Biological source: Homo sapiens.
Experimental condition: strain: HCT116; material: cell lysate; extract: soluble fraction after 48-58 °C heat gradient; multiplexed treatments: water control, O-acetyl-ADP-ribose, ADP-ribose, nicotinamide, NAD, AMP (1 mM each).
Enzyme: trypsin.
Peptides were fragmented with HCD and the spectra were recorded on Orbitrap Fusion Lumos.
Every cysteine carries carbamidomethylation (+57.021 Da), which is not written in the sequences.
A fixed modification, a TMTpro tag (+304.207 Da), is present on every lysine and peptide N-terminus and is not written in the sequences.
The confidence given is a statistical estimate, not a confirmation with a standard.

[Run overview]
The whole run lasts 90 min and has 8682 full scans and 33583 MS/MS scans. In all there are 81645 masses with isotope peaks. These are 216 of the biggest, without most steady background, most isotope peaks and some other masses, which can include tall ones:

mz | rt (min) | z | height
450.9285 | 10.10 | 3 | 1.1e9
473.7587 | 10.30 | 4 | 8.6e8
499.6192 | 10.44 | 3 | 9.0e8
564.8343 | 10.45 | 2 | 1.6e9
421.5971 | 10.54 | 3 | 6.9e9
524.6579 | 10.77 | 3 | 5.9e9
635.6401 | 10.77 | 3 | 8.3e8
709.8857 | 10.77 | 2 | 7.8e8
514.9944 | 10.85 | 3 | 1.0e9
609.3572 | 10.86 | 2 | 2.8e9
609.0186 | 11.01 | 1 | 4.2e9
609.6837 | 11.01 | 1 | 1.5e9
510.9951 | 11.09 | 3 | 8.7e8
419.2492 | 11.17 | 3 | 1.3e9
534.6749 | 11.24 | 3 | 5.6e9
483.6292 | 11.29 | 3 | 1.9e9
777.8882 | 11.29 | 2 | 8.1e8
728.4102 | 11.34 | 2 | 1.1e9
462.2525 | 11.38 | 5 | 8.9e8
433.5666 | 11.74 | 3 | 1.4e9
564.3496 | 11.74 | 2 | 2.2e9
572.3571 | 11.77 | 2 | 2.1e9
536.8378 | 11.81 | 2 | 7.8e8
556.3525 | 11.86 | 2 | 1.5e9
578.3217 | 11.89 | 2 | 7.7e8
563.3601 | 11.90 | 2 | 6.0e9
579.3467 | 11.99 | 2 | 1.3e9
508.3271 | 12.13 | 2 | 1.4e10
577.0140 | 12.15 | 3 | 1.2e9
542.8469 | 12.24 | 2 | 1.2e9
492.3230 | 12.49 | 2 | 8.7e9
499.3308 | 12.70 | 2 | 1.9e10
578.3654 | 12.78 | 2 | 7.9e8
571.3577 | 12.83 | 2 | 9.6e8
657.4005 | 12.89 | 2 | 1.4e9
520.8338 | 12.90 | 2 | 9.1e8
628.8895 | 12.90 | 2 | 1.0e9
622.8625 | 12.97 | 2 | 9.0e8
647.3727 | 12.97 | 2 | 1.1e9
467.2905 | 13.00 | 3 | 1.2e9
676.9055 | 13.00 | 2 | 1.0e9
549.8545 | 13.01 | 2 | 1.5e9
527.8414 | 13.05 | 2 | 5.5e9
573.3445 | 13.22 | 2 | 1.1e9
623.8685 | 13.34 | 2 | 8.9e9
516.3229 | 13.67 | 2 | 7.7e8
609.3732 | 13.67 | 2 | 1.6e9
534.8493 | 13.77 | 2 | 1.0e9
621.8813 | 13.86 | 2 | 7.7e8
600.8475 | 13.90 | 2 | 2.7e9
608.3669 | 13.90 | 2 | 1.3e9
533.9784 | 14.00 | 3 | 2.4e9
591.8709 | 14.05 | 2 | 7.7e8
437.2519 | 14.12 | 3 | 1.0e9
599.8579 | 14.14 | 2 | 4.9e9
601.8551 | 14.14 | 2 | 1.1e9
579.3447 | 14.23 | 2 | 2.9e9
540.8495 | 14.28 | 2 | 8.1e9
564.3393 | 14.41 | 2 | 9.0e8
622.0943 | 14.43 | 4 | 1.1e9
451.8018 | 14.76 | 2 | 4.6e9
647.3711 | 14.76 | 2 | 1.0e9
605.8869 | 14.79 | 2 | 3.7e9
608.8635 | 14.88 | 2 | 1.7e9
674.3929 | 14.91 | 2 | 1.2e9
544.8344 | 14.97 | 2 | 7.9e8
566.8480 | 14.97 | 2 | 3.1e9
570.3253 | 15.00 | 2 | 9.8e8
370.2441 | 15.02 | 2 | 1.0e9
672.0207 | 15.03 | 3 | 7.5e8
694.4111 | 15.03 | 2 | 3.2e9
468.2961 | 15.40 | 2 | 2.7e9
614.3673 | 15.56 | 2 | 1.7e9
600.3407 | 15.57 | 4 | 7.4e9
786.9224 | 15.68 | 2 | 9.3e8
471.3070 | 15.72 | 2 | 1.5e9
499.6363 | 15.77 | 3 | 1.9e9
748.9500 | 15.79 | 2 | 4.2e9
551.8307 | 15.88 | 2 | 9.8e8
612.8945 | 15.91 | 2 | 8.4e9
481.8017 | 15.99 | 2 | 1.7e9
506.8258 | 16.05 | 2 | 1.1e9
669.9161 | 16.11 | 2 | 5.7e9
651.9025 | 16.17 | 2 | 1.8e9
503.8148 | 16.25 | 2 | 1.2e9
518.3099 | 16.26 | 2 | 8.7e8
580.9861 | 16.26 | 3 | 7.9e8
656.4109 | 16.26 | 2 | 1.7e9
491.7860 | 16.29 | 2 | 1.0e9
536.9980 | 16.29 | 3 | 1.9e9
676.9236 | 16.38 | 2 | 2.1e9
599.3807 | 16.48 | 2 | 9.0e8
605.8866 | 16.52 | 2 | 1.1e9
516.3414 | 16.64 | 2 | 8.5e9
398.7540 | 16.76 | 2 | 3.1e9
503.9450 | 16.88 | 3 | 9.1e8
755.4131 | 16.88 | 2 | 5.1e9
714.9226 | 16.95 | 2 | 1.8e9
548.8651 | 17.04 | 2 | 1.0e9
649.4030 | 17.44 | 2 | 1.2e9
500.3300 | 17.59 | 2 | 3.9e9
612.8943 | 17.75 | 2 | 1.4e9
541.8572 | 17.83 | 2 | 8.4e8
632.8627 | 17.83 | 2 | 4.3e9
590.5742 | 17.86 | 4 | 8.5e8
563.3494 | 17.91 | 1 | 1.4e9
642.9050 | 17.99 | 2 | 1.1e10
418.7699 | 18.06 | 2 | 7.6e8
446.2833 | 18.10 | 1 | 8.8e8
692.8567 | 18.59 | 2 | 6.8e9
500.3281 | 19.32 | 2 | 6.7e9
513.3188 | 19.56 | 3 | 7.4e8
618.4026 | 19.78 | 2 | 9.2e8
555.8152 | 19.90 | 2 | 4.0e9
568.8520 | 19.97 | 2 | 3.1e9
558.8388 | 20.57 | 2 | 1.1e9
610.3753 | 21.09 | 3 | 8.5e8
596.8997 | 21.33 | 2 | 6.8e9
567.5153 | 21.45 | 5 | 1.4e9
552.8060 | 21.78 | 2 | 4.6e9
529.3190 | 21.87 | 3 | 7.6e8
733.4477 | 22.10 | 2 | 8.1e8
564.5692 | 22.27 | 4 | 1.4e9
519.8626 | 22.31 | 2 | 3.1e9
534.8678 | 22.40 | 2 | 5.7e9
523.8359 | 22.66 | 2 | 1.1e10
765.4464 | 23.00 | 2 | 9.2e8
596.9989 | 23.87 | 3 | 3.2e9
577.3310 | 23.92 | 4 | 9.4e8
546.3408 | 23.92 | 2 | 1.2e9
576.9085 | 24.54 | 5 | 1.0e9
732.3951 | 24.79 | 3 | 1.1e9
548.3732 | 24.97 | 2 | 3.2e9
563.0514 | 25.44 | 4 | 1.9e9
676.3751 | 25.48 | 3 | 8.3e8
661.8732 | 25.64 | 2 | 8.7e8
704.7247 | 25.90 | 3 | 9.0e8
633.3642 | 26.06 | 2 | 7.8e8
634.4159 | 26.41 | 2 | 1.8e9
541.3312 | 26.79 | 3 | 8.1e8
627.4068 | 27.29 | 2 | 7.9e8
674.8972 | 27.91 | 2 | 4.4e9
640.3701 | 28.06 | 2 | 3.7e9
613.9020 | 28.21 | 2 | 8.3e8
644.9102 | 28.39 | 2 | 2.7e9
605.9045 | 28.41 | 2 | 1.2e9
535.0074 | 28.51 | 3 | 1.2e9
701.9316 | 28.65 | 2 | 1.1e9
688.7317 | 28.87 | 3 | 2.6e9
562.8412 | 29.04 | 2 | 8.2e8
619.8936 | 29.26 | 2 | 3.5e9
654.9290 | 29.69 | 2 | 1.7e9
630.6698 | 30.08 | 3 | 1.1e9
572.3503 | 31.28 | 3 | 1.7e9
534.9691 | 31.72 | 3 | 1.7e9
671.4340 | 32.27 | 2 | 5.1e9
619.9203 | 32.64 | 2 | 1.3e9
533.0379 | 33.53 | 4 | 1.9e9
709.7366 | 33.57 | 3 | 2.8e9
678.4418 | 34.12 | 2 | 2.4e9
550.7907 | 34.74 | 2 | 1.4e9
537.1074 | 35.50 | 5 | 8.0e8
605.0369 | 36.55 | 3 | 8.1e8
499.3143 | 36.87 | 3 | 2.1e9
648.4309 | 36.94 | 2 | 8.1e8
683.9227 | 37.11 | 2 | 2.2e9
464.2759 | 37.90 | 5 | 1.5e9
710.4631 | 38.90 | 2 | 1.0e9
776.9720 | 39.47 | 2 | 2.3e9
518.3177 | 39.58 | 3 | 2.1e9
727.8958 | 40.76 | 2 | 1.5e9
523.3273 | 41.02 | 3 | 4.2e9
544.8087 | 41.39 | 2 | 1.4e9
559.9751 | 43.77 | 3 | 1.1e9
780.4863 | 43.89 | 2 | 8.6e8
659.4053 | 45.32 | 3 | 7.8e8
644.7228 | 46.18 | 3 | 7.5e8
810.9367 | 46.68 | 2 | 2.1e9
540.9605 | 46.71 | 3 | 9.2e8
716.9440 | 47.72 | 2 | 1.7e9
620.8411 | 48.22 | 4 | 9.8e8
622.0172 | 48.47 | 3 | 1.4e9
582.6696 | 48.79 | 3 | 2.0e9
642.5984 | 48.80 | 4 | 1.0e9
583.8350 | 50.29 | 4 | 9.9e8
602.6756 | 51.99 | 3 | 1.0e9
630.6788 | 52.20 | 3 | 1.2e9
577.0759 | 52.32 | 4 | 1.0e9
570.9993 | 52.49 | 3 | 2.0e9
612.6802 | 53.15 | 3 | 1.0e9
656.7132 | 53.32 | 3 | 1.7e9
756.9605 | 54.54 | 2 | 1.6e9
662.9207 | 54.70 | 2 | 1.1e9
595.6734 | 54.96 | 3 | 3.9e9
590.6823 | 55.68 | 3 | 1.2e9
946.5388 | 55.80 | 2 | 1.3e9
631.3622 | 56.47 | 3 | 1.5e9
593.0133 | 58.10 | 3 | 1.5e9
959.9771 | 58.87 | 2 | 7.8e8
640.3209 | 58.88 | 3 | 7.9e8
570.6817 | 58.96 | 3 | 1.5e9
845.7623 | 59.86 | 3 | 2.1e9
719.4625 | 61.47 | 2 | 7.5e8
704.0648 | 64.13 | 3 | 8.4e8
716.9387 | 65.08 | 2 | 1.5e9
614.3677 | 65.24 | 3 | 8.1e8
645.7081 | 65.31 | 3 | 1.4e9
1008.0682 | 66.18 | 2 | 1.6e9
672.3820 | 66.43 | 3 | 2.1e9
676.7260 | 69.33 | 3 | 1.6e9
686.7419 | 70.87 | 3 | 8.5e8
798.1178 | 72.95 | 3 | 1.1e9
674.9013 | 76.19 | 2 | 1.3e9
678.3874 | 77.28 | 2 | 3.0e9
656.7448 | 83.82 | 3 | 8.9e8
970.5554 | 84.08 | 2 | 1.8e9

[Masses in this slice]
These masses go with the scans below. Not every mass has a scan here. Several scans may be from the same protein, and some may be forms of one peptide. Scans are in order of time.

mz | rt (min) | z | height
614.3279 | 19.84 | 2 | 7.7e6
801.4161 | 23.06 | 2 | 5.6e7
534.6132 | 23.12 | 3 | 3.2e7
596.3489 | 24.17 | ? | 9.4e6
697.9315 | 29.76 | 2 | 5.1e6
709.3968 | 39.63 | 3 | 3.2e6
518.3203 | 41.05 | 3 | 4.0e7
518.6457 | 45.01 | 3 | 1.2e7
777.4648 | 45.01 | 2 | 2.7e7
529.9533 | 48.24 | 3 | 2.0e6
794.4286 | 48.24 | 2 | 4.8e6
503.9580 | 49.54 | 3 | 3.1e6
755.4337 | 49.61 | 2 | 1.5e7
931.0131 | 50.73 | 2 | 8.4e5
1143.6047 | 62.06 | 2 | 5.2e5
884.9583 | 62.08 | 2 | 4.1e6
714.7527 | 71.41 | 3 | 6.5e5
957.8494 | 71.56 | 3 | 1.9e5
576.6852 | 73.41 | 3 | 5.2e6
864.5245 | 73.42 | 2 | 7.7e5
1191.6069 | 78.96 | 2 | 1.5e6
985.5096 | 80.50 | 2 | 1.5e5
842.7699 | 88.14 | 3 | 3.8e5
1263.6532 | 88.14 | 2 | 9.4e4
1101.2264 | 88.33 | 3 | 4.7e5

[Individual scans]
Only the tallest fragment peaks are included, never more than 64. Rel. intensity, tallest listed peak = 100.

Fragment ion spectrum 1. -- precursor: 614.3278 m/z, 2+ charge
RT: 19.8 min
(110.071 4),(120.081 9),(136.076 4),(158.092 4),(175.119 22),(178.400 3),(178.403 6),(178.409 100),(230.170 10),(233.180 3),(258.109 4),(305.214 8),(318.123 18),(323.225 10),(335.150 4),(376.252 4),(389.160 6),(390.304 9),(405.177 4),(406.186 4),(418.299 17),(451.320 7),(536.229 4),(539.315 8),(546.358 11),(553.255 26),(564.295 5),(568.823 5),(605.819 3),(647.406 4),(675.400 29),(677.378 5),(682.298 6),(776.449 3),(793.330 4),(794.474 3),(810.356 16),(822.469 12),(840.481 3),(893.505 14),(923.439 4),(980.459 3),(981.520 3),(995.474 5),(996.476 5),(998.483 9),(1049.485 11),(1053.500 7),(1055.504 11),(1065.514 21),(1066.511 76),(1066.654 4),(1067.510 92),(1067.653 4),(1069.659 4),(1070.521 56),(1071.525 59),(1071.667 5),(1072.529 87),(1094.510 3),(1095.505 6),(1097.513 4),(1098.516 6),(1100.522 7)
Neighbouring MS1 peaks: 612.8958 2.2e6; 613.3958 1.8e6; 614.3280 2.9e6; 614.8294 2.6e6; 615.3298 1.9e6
Proposed sequence: IQEFACR [99%]
From: Alpha-mannosidase 2C1 (MAN2C1, Q9NTJ4)
Peak labels: 175.119 y1; 335.150 y2; 406.186 y3; 553.255 y4; 682.298 y5; 810.356 y6; 418.299 b1; 546.358 b2; 675.400 b3; 822.469 b4; 893.505 b5; 158.092 y1-NH3; 318.123 y2-NH3; 389.160 y3-NH3; 536.229 y4-NH3; 793.330 y6-NH3; 390.304 a1; 647.406 a3; 794.474 a4; 605.819 precursor-NH3++; 405.177 internal QEF; 120.081 imm F; 305.214 intact tag

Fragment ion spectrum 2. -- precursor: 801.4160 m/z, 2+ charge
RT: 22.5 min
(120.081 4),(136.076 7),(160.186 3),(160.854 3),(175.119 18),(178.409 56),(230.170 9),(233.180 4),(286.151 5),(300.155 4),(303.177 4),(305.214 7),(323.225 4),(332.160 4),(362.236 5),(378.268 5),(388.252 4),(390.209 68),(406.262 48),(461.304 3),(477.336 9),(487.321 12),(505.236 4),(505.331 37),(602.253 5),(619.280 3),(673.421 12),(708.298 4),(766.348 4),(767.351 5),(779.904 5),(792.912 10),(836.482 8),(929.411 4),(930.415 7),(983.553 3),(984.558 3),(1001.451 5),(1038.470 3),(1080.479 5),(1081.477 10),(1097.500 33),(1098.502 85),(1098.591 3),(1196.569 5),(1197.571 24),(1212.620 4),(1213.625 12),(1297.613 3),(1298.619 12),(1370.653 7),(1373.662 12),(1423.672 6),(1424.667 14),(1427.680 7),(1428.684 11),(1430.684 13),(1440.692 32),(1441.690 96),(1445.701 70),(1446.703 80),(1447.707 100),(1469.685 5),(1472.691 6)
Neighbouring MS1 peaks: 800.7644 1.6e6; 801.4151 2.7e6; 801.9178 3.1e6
Proposed sequence: TVPAYFNDSQR [99%]
From: Heat shock cognate 71 kDa protein (HSPA8, P11142) (or a close relative)
Peak labels: 175.119 y1; 303.177 y2; 390.209 y3; 505.236 y4; 619.280 y5; 766.348 y6; 929.411 y7; 1097.500 y9; 1196.569 y10; 406.262 b1; 505.331 b2; 673.421 b4; 836.482 b5; 983.553 b6; 1212.620 b8; 286.151 y2-NH3; 602.253 y5-NH3; 1080.479 y9-NH3; 487.321 b2-H2O; 378.268 a1; 477.336 a2; 332.160 internal PAY; 708.298 internal PAYFND; 120.081 imm F; 136.076 imm Y; 305.214 intact tag; 984.558 b6 13C

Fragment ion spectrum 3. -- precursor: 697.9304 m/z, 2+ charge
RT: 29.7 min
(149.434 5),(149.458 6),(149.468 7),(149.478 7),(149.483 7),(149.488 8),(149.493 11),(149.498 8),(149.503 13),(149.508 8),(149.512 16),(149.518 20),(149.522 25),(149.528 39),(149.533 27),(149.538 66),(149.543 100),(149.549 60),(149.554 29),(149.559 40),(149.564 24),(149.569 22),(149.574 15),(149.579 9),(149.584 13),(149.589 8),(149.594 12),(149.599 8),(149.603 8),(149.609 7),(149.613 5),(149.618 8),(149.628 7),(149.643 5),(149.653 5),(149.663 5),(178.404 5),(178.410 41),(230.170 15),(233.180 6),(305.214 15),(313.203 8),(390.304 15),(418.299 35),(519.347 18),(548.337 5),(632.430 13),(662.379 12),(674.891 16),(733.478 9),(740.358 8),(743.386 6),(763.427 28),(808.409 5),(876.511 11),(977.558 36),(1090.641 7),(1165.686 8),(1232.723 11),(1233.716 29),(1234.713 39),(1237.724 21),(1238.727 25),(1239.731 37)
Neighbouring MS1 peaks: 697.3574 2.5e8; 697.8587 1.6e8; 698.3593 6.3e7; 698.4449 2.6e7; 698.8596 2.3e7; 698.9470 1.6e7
Proposed sequence: ITITND[Dehydrated]K [65%]; or ITLTND[Dehydrated]K [25%]
The I/L forms fit the peaks equally well.
From: Heat shock cognate 71 kDa protein (HSPA8, P11142) (or a close relative)
Peak labels (best match): 548.337 y2; 662.379 y3; 763.427 y4; 876.511 y5; 977.558 y6; 418.299 b1; 519.347 b2; 632.430 b3; 733.478 b4; 390.304 a1; 305.214 intact tag

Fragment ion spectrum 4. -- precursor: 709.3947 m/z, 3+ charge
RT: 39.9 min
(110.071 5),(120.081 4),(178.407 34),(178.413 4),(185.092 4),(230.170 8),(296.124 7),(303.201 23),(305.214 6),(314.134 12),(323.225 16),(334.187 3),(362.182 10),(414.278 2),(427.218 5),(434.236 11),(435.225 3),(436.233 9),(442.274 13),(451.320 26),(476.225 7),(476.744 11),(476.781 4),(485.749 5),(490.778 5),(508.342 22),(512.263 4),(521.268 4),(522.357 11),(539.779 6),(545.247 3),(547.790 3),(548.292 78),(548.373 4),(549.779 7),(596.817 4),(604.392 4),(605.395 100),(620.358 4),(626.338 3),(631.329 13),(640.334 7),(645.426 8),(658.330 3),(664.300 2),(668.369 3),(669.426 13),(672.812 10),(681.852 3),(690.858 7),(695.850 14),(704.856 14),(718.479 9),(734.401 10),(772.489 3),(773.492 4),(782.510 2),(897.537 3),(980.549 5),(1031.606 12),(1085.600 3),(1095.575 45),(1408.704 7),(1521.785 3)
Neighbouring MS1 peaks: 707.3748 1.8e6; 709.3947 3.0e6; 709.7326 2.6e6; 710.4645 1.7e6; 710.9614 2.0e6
Proposed sequence: QLHN[Ammonia-loss]SLDPSELPGK [45%]; or Q[Ammonia-loss]LHNSLDPSELPGK [25%]
The peaks do not settle the modification site.
From: Leucine zipper protein 1 (LUZP1, Q86V48), if the peptide is right
Peak labels (best match): 451.320 y1; 508.342 y2; 605.395 y3; 303.201 y3++; 718.479 y4; 1031.606 y7; 434.236 b5++; 980.549 b6; 490.778 b6++; 1095.575 b7; 548.292 b7++; 596.817 b8++; 640.334 b9++; 1408.704 b10; 704.856 b10++; 1521.785 b11; 539.779 b7-NH3++; 631.329 b9-H2O++; 695.850 b10-H2O++; 185.092 internal PS; 296.124 internal PSE-H2O; 314.134 internal PSE; 427.218 internal PSEL; 110.071 imm H; 305.214 intact tag

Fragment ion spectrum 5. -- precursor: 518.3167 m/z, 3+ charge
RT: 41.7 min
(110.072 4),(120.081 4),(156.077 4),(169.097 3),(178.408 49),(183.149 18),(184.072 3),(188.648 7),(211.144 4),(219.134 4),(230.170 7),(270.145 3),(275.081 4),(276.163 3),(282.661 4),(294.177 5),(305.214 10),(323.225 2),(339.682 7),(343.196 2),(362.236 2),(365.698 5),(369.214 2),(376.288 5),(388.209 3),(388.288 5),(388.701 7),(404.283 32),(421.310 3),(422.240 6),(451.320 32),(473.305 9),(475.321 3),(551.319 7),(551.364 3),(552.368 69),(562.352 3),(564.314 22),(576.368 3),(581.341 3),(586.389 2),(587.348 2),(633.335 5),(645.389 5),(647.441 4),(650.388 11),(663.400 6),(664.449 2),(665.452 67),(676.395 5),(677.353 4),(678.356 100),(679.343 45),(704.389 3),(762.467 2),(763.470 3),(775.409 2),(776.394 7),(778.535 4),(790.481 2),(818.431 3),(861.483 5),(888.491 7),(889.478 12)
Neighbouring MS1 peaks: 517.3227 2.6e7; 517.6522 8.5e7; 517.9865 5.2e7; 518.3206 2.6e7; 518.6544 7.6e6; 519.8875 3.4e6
Proposed sequence: VCNPIITK [99%]
From: Heat shock cognate 71 kDa protein (HSPA8, P11142)
Peak labels: 451.320 y1; 552.368 y2; 665.452 y3; 778.535 y4; 404.283 b1; 564.314 b2; 678.356 b3; 775.409 b4; 888.491 b5; 647.441 y3-H2O; 376.288 a1; 183.149 internal PI-CO; 211.144 internal PI; 275.081 internal CN; 305.214 intact tag

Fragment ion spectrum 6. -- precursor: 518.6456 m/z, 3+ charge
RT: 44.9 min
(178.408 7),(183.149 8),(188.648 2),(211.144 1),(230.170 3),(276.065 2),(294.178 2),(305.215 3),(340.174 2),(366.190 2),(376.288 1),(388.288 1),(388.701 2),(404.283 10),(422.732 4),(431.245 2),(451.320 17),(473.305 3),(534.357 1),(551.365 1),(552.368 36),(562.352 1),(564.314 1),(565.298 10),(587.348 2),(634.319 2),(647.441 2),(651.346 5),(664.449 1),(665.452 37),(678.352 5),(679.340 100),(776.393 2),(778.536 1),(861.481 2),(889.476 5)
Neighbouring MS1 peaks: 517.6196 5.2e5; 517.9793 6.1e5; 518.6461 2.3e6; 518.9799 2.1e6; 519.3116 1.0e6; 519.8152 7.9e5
Against scan 5, this peptide measures about 0.99 Da heavier. The peaks in common include scan 5's b1, b2, y1, y2, y3 and y4. Shifted by that mass: scan 5's b3 to 679.340, b4 to 776.393, b5 to 889.476.
Proposed sequence: VCN[Deamidated]PIITK [99%]
From: Heat shock cognate 71 kDa protein (HSPA8, P11142)
Peak labels: 451.320 y1; 552.368 y2; 665.452 y3; 778.536 y4; 404.283 b1; 564.314 b2; 679.340 b3; 776.393 b4; 889.476 b5; 534.357 y2-H2O; 647.441 y3-H2O; 376.288 a1; 651.346 a3; 861.481 a5; 183.149 internal PI-CO; 211.144 internal PI; 276.065 internal CN[Deamidated]; 305.215 intact tag

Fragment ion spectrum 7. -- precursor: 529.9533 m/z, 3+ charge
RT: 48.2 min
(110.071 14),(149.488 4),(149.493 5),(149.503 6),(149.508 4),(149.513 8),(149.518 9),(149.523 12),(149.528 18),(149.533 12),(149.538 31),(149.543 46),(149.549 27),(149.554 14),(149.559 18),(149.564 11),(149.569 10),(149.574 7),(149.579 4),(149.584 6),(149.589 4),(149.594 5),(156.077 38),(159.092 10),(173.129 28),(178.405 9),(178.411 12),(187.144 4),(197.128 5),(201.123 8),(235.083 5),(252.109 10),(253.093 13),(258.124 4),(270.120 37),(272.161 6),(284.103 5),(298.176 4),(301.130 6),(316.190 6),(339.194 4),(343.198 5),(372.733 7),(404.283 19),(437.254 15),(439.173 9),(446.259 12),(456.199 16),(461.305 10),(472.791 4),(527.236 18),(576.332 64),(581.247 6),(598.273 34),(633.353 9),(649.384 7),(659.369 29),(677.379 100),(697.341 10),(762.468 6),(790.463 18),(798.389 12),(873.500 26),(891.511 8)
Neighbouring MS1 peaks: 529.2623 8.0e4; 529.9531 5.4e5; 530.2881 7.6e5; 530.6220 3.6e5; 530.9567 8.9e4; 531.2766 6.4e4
Proposed sequence: VGDTITVAAWNH [99%]
From: Leucine zipper protein 1 (LUZP1, Q86V48)
Peak labels: 156.077 y1; 270.120 y2; 456.199 y3; 527.236 y4; 598.273 y5; 697.341 y6; 798.389 y7; 404.283 b1; 461.305 b2; 576.332 b3; 677.379 b4; 790.463 b5; 891.511 b6; 252.109 y2-H2O; 253.093 y2-NH3; 439.173 y3-NH3; 581.247 y5-NH3; 659.369 b4-H2O; 873.500 b6-H2O; 649.384 a4; 762.468 a5; 173.129 internal TV-CO; 201.123 internal TV; 258.124 internal AW; 272.161 internal TVA; 301.130 internal WN; 343.198 internal TVAA; 110.071 imm H; 159.092 imm W

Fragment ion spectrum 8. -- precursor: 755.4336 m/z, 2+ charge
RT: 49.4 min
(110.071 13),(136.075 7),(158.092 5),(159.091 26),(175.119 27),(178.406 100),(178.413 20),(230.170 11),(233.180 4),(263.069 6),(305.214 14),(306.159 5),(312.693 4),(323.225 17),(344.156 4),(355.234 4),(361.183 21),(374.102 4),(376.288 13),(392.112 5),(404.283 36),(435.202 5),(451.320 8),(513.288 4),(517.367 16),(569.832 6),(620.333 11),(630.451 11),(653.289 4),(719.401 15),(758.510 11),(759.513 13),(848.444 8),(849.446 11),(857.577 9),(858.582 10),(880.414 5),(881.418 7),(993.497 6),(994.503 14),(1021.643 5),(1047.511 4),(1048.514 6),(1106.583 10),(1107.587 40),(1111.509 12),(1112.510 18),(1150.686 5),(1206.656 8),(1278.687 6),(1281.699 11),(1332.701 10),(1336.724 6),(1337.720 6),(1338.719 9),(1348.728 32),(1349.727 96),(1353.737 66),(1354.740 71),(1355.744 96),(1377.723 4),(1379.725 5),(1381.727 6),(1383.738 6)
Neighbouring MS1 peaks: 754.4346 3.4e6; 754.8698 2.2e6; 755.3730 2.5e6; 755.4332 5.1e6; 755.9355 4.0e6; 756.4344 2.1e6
Proposed sequence: VLIQVYEGER [99%]
From: Heat shock cognate 71 kDa protein (HSPA8, P11142) (or a close relative)
Peak labels: 175.119 y1; 361.183 y3; 653.289 y5; 880.414 y7; 993.497 y8; 1106.583 y9; 404.283 b1; 517.367 b2; 630.451 b3; 758.510 b4; 857.577 b5; 158.092 y1-NH3; 344.156 y3-NH3; 376.288 a1; 136.075 imm Y; 305.214 intact tag; 858.582 b5 13C

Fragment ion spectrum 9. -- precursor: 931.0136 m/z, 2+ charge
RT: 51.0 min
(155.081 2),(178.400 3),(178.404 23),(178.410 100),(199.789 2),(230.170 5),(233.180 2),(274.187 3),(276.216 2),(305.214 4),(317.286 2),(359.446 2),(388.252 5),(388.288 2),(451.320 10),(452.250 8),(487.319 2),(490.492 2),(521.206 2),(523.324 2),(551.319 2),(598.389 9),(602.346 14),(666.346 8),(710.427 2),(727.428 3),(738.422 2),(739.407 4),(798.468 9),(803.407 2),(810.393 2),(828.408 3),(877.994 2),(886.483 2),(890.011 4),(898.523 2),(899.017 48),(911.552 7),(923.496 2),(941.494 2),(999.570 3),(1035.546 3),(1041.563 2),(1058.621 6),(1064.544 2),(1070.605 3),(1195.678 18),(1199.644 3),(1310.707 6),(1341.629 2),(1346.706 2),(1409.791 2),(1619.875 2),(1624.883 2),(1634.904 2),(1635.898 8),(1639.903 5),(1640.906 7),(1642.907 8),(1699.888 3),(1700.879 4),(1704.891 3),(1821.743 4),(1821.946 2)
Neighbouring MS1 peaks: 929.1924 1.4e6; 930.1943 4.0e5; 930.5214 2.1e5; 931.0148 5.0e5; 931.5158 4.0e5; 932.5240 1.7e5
Proposed sequence: M[Oxidation]VN[Deamidated]HFIAEFK [99%]
From: Heat shock cognate 71 kDa protein (HSPA8, P11142)
Peak labels: 451.320 y1; 598.389 y2; 727.428 y3; 798.468 y4; 911.552 y5; 1058.621 y6; 1195.678 y7; 1310.707 y8; 452.250 b1; 551.319 b2; 666.346 b3; 803.407 b4; 487.319 b2-CH4SO; 602.346 b3-CH4SO; 739.407 b4-CH4SO; 1199.644 b8-CH4SO; 1346.706 b9-CH4SO; 523.324 a2; 899.017 precursor-CH4SO++; 305.214 intact tag

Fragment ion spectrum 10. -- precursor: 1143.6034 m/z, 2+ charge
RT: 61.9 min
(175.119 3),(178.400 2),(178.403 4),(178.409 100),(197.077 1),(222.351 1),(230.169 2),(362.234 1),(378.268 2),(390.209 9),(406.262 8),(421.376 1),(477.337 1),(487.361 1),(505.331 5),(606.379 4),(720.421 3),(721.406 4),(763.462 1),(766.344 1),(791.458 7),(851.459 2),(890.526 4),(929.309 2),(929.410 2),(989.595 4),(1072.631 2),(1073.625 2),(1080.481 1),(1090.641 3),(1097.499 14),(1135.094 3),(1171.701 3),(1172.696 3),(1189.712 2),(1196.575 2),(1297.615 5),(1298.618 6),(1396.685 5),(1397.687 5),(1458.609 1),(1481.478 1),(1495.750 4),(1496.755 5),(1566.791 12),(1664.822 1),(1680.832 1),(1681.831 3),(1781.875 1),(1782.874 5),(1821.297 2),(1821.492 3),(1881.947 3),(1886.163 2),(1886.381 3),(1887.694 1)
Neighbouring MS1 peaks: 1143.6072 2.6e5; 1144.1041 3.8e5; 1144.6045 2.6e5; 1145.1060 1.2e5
Against scan 2, this peptide measures about 684.37 Da heavier. Recurring here: scan 2's b1, b2, y1, y3, y6, y7, y9 and y10.
Proposed sequence: TVTNAVVTVPAYFNDSQR [99%]
From: Heat shock cognate 71 kDa protein (HSPA8, P11142)
Peak labels: 175.119 y1; 390.209 y3; 766.344 y6; 929.410 y7; 1097.499 y9; 1196.575 y10; 1297.615 y11; 1396.685 y12; 1495.750 y13; 1566.791 y14; 1680.832 y15; 1781.875 y16; 406.262 b1; 505.331 b2; 606.379 b3; 720.421 b4; 791.458 b5; 890.526 b6; 989.595 b7; 1090.641 b8; 1189.712 b9; 1080.481 y9-NH3; 1072.631 b8-H2O; 1073.625 b8-NH3; 1171.701 b9-H2O; 378.268 a1; 477.337 a2; 763.462 a5; 1135.094 precursor-NH3++; 1172.696 b9-H2O 13C; 1298.618 y11 13C; 1397.687 y12 13C; 1496.755 y13 13C

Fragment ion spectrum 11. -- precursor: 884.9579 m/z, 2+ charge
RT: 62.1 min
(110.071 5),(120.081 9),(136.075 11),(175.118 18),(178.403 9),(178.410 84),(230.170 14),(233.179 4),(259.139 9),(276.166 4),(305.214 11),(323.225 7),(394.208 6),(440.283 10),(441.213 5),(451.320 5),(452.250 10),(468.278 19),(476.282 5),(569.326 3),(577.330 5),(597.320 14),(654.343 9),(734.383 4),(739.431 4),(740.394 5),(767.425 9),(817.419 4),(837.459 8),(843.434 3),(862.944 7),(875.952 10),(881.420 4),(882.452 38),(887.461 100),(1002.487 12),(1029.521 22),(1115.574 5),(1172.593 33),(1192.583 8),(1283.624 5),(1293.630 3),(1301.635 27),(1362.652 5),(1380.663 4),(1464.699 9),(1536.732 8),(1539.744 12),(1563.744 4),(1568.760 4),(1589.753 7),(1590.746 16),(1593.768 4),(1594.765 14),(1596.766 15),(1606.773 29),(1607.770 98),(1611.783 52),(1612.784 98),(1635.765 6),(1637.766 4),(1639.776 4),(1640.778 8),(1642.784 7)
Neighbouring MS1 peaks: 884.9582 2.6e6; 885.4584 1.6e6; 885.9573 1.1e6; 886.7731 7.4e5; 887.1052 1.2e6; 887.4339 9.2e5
Proposed sequence: YEGIDFYTSITR [99%]
From: Heat shock cognate 71 kDa protein (HSPA8, P11142) (or a close relative)
Peak labels: 175.118 y1; 276.166 y2; 476.282 y4; 577.330 y5; 740.394 y6; 887.461 y7; 1002.487 y8; 1115.574 y9; 1172.593 y10; 1301.635 y11; 468.278 b1; 597.320 b2; 654.343 b3; 767.425 b4; 882.452 b5; 1029.521 b6; 1192.583 b7; 1293.630 b8; 1380.663 b9; 259.139 y2-NH3; 1283.624 y11-H2O; 1362.652 b9-H2O; 440.283 a1; 569.326 a2; 739.431 a4; 875.952 precursor-H2O++; 120.081 imm F; 136.075 imm Y; 305.214 intact tag

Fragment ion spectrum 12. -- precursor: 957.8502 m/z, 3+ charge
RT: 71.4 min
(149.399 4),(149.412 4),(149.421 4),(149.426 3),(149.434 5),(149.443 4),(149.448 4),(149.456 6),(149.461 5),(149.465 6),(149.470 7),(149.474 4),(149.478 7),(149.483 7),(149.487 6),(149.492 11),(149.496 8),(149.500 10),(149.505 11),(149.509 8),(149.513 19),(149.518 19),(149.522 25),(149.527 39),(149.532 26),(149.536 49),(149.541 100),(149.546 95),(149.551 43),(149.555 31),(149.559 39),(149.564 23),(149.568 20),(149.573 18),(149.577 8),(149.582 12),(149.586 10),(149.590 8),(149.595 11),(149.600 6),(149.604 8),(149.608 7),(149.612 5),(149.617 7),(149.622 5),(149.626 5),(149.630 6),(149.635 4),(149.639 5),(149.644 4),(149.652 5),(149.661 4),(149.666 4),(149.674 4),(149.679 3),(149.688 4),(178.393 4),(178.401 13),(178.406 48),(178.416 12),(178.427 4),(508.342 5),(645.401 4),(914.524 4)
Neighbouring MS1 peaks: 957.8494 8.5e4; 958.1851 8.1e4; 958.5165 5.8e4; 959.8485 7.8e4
Proposed sequence: GPAVGIDLGTTYSCVGVFQHGK [60%]
From: Heat shock cognate 71 kDa protein (HSPA8, P11142), if the peptide is right
Peak labels: 508.342 y2; 645.401 y3; 914.524 b7

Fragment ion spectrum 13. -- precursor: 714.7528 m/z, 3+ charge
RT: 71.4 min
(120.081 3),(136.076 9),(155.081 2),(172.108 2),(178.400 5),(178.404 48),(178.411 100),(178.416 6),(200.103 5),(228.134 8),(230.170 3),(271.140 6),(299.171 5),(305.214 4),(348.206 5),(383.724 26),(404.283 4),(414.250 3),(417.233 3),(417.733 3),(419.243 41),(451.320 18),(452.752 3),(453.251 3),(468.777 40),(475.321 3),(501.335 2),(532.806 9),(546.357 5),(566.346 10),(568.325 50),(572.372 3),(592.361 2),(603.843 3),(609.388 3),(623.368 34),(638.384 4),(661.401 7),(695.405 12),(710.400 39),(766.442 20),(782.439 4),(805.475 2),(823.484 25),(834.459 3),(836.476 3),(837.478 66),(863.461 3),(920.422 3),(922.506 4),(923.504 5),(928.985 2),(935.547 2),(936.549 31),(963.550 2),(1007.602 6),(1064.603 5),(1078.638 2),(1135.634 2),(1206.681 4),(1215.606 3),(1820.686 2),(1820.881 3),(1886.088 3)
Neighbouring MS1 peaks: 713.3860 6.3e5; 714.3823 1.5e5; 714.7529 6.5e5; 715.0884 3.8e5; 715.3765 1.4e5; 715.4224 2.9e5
Proposed sequence: VAYGAAVQAAILSGDK [99%]
From: Heat shock cognate 71 kDa protein (HSPA8, P11142)
Peak labels: 451.320 y1; 566.346 y2; 623.368 y3; 710.400 y4; 823.484 y5; 1007.602 y7; 1078.638 y8; 404.283 b1; 475.321 b2; 638.384 b3; 695.405 b4; 766.442 b5; 837.478 b6; 936.549 b7; 1064.603 b8; 1135.634 b9; 1206.681 b10; 805.475 y5-H2O; 172.108 internal QA-CO; 200.103 internal QA; 228.134 internal VQ; 271.140 internal QAA; 299.171 internal AVQ; 136.076 imm Y; 305.214 intact tag

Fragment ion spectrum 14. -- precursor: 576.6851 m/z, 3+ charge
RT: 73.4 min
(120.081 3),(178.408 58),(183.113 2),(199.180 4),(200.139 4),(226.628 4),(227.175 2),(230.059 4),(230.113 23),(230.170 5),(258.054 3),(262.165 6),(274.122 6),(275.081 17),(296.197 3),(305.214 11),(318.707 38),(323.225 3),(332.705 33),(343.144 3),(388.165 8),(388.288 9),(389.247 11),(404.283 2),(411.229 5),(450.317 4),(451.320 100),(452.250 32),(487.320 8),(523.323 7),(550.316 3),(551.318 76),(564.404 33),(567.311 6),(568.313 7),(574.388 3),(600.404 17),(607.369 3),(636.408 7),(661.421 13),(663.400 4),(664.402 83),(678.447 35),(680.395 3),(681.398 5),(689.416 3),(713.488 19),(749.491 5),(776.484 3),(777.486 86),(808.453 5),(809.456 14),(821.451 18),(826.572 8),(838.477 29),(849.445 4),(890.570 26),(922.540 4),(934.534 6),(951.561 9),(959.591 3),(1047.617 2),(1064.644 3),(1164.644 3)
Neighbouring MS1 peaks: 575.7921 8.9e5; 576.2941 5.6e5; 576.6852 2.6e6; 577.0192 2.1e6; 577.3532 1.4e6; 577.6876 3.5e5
Proposed sequence: M[Oxidation]VILLCNLK [99%]
From: Aminoacyl tRNA synthase complex-interacting multifunctional protein 1 (AIMP1, Q12904)
Peak labels: 451.320 y1; 564.404 y2; 678.447 y3; 838.477 y4; 951.561 y5; 1064.644 y6; 452.250 b1; 551.318 b2; 664.402 b3; 777.486 b4; 890.570 b5; 1164.644 b7; 661.421 y3-NH3; 821.451 y4-NH3; 411.229 y4-NH3++; 934.534 y5-NH3; 1047.617 y6-NH3; 487.320 b2-CH4SO; 600.404 b3-CH4SO; 713.488 b4-CH4SO; 826.572 b5-CH4SO; 523.323 a2; 636.408 a3; 749.491 a4; 199.180 internal IL-CO; 227.175 internal IL; 274.122 internal LC; 275.081 internal CN; 388.165 internal LCN; 305.214 intact tag

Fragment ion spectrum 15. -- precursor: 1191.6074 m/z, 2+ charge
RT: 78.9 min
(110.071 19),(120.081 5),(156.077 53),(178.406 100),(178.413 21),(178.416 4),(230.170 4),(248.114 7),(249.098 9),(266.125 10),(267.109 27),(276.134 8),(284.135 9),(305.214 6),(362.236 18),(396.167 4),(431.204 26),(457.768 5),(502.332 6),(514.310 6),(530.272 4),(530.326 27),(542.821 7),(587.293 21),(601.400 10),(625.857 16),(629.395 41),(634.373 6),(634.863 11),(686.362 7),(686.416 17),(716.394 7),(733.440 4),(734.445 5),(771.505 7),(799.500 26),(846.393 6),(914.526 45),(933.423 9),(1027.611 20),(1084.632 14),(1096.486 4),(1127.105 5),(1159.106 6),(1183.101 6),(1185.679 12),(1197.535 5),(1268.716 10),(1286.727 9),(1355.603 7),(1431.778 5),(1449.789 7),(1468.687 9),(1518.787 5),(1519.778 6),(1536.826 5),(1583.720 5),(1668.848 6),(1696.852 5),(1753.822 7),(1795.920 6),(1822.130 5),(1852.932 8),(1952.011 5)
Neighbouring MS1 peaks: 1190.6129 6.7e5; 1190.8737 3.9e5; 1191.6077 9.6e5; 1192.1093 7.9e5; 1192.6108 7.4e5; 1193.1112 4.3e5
Proposed sequence: GPAVGIDLGTTYSCVGVFQH [99%]
From: Heat shock cognate 71 kDa protein (HSPA8, P11142)
Peak labels: 156.077 y1; 284.135 y2; 431.204 y3; 530.272 y4; 587.293 y5; 686.362 y6; 846.393 y7; 933.423 y8; 1096.486 y9; 1197.535 y10; 1355.603 y12; 1468.687 y13; 1583.720 y14; 1753.822 y16; 362.236 b1; 530.326 b3; 629.395 b4; 686.416 b5; 799.500 b6; 914.526 b7; 1027.611 b8; 1084.632 b9; 1185.679 b10; 1286.727 b11; 1449.789 b12; 1536.826 b13; 1696.852 b14; 1795.920 b15; 1852.932 b16; 1952.011 b17; 266.125 y2-H2O; 267.109 y2-NH3; 1268.716 b11-H2O; 1431.778 b12-H2O; 502.332 a3; 601.400 a4; 771.505 a6; 1668.848 a14; 1183.101 precursor-NH3++; 276.134 internal FQ; 110.071 imm H; 120.081 imm F; 305.214 intact tag

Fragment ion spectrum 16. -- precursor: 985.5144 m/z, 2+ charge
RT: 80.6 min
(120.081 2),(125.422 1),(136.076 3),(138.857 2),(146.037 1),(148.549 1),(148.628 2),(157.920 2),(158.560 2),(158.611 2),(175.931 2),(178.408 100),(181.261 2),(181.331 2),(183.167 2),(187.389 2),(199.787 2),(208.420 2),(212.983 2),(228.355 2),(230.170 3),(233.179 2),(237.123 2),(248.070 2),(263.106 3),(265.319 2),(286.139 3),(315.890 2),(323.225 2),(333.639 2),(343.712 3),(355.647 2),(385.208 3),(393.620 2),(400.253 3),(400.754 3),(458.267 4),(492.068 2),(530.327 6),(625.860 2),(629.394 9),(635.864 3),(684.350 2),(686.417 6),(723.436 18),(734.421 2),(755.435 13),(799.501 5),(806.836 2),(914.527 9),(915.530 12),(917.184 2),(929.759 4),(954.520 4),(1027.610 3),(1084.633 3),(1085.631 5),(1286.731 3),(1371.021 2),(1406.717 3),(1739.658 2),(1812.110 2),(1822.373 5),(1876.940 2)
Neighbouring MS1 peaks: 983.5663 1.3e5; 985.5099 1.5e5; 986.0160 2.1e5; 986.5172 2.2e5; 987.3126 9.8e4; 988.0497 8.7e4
Against scan 15, the neutral mass is about 412.19 Da lighter. The peaks in common include scan 15's b3, b4, b5, b6, b7, b8, b9 and b11.
Proposed sequence: GPAVGIDLGTTYSCVGV [90%]
From: Heat shock cognate 71 kDa protein (HSPA8, P11142)
Peak labels: 530.327 b3; 629.394 b4; 686.417 b5; 799.501 b6; 914.527 b7; 1027.610 b8; 1084.633 b9; 1286.731 b11; 136.076 imm Y

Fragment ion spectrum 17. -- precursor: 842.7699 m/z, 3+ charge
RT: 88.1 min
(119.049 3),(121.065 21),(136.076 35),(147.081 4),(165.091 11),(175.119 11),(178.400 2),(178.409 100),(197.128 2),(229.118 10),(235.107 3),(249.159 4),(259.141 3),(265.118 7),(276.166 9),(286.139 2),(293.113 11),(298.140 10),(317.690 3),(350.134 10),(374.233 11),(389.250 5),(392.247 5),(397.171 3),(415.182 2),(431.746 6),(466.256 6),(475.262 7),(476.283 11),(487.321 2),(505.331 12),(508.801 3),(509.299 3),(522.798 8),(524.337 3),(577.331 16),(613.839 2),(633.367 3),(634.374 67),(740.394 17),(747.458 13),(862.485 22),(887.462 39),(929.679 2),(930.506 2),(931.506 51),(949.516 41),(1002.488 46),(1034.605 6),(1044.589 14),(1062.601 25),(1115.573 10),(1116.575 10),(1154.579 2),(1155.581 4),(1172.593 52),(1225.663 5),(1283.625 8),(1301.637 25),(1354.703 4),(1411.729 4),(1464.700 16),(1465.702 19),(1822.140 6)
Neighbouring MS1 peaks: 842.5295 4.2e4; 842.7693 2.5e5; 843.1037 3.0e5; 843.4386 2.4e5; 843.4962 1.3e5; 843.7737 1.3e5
Against scan 11, this peptide measures about 757.39 Da heavier. The peaks in common include scan 11's y4, y5, y6, y7, y8, y9, y10 and y11. Shifted by that mass: scan 11's b1 to 1225.663 (b8 here), b2 to 1354.703 (b9 here), b3 to 1411.729 (b10 here).
Proposed sequence: SIEIDSLYEGIDFYTSITR [99%]
From: Heat shock cognate 71 kDa protein (HSPA8, P11142)
Peak labels: 175.119 y1; 276.166 y2; 389.250 y3; 476.283 y4; 577.331 y5; 740.394 y6; 887.462 y7; 1002.488 y8; 1115.573 y9; 1172.593 y10; 1301.637 y11; 1464.700 y12; 392.247 b1; 505.331 b2; 634.374 b3; 747.458 b4; 862.485 b5; 949.516 b6; 1062.601 b7; 1225.663 b8; 1354.703 b9; 1411.729 b10; 259.141 y2-NH3; 1154.579 y10-H2O; 1283.625 y11-H2O; 487.321 b2-H2O; 931.506 b6-H2O; 1044.589 b7-H2O; 1034.605 a7; 229.118 internal ID; 265.118 internal YT; 286.139 internal GID; 293.113 internal YE; 350.134 internal YEG; 415.182 internal EGID; 136.076 imm Y; 1116.575 y9 13C; 1465.702 y12 13C

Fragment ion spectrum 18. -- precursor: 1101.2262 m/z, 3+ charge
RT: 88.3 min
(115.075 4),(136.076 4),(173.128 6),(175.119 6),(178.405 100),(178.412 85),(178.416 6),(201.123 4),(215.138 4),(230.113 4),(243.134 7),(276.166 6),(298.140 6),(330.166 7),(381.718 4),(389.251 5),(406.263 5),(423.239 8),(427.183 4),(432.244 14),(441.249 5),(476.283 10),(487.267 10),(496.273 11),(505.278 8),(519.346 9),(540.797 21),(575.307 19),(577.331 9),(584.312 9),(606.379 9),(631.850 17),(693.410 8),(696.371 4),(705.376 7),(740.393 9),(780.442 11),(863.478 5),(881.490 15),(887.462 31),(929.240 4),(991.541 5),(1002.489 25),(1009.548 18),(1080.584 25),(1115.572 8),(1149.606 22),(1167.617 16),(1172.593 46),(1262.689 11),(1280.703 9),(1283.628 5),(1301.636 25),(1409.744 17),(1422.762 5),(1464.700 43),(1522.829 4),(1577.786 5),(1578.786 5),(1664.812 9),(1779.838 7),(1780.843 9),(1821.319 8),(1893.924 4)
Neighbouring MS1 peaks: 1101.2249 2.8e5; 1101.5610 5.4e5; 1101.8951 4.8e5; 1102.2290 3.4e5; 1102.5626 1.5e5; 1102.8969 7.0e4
Compared with scan 17, the neutral mass is about 775.37 Da heavier. Recurring here: scan 17's y5, y6, y7, y8, y9, y10, y11 and y12. Moved by the same mass: that scan's b1 to 1167.617 (b9 here), b2 to 1280.703 (b10 here), b3 to 1409.744 (b11 here), b4 to 1522.829 (b12 here).
Proposed sequence: TLSSSTQASIEIDSLYEGIDFYTSITR [99%]
From: Heat shock cognate 71 kDa protein (HSPA8, P11142)
Peak labels: 175.119 y1; 276.166 y2; 389.251 y3; 476.283 y4; 577.331 y5; 740.393 y6; 887.462 y7; 1002.489 y8; 1115.572 y9; 1172.593 y10; 1301.636 y11; 1464.700 y12; 1577.786 y13; 1664.812 y14; 1779.838 y15; 406.263 b1; 519.346 b2; 606.379 b3; 693.410 b4; 780.442 b5; 881.490 b6; 1009.548 b7; 1080.584 b8; 1167.617 b9; 1280.703 b10; 1409.744 b11; 1522.829 b12; 1283.628 y11-H2O; 863.478 b6-H2O; 991.541 b7-H2O; 1149.606 b9-H2O; 1262.689 b10-H2O; 173.128 internal LS-CO; 201.123 internal LS; 215.138 internal IT; 230.113 internal TQ; 243.134 internal IE; 330.166 internal SIE; 136.076 imm Y; 1578.786 y13 13C; 1780.843 y15 13C

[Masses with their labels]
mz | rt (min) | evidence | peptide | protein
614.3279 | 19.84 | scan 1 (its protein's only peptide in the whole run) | IQEFACR | MAN2C1 (rests on one peptide)
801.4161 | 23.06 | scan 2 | TVPAYFNDSQR | HSPA8 (or a close relative)
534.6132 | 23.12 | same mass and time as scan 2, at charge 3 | TVPAYFNDSQR | HSPA8 (or a close relative)
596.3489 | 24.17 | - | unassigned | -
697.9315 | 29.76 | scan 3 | ITITND[Dehydrated]K (I or L uncertain) | HSPA8 (or a close relative)
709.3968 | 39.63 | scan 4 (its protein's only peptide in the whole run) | QLHN[Ammonia-loss]SLDPSELPGK (only a guess) | LUZP1, if the peptide is right (rests on one peptide)
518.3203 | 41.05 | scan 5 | VCNPIITK | HSPA8
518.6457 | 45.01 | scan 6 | VCN[Deamidated]PIITK | HSPA8
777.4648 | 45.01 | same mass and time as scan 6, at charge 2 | VCN[Deamidated]PIITK | HSPA8
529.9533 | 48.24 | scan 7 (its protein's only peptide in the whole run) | VGDTITVAAWNH | LUZP1 (rests on one peptide)
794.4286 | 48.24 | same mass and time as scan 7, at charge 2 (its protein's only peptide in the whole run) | VGDTITVAAWNH | LUZP1 (rests on one peptide)
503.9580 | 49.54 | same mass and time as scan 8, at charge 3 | VLIQVYEGER | HSPA8 (or a close relative)
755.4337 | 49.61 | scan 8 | VLIQVYEGER | HSPA8 (or a close relative)
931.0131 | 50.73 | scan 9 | M[Oxidation]VN[Deamidated]HFIAEFK | HSPA8
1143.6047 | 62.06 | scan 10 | TVTNAVVTVPAYFNDSQR | HSPA8
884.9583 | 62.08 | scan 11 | YEGIDFYTSITR | HSPA8 (or a close relative)
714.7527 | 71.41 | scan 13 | VAYGAAVQAAILSGDK | HSPA8
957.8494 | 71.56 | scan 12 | GPAVGIDLGTTYSCVGVFQHGK (uncertain) | HSPA8, if the peptide is right
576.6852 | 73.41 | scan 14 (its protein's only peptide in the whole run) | M[Oxidation]VILLCNLK | AIMP1 (rests on one peptide)
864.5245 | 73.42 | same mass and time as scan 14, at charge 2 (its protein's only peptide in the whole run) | M[Oxidation]VILLCNLK | AIMP1 (rests on one peptide)
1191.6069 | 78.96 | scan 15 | GPAVGIDLGTTYSCVGVFQH | HSPA8
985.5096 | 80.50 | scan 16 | GPAVGIDLGTTYSCVGV | HSPA8
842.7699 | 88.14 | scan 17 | SIEIDSLYEGIDFYTSITR | HSPA8
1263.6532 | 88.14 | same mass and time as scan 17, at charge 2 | SIEIDSLYEGIDFYTSITR | HSPA8
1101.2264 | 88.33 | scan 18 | TLSSSTQASIEIDSLYEGIDFYTSITR | HSPA8

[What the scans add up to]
- Scans 2, 3, 5, 6, 8, 9, 10, 11, 13, 15, 16, 17 and 18: 12 peptides of Heat shock cognate 71 kDa protein (HSPA8, P11142). These scans cover residues 4-23, 138-155, 237-246, 273-299, 369-384, 438-447, 501-507 and 602-609 of its 646 residues. 4 of the peptides could also come from a close relative. Scan 12 may belong here too.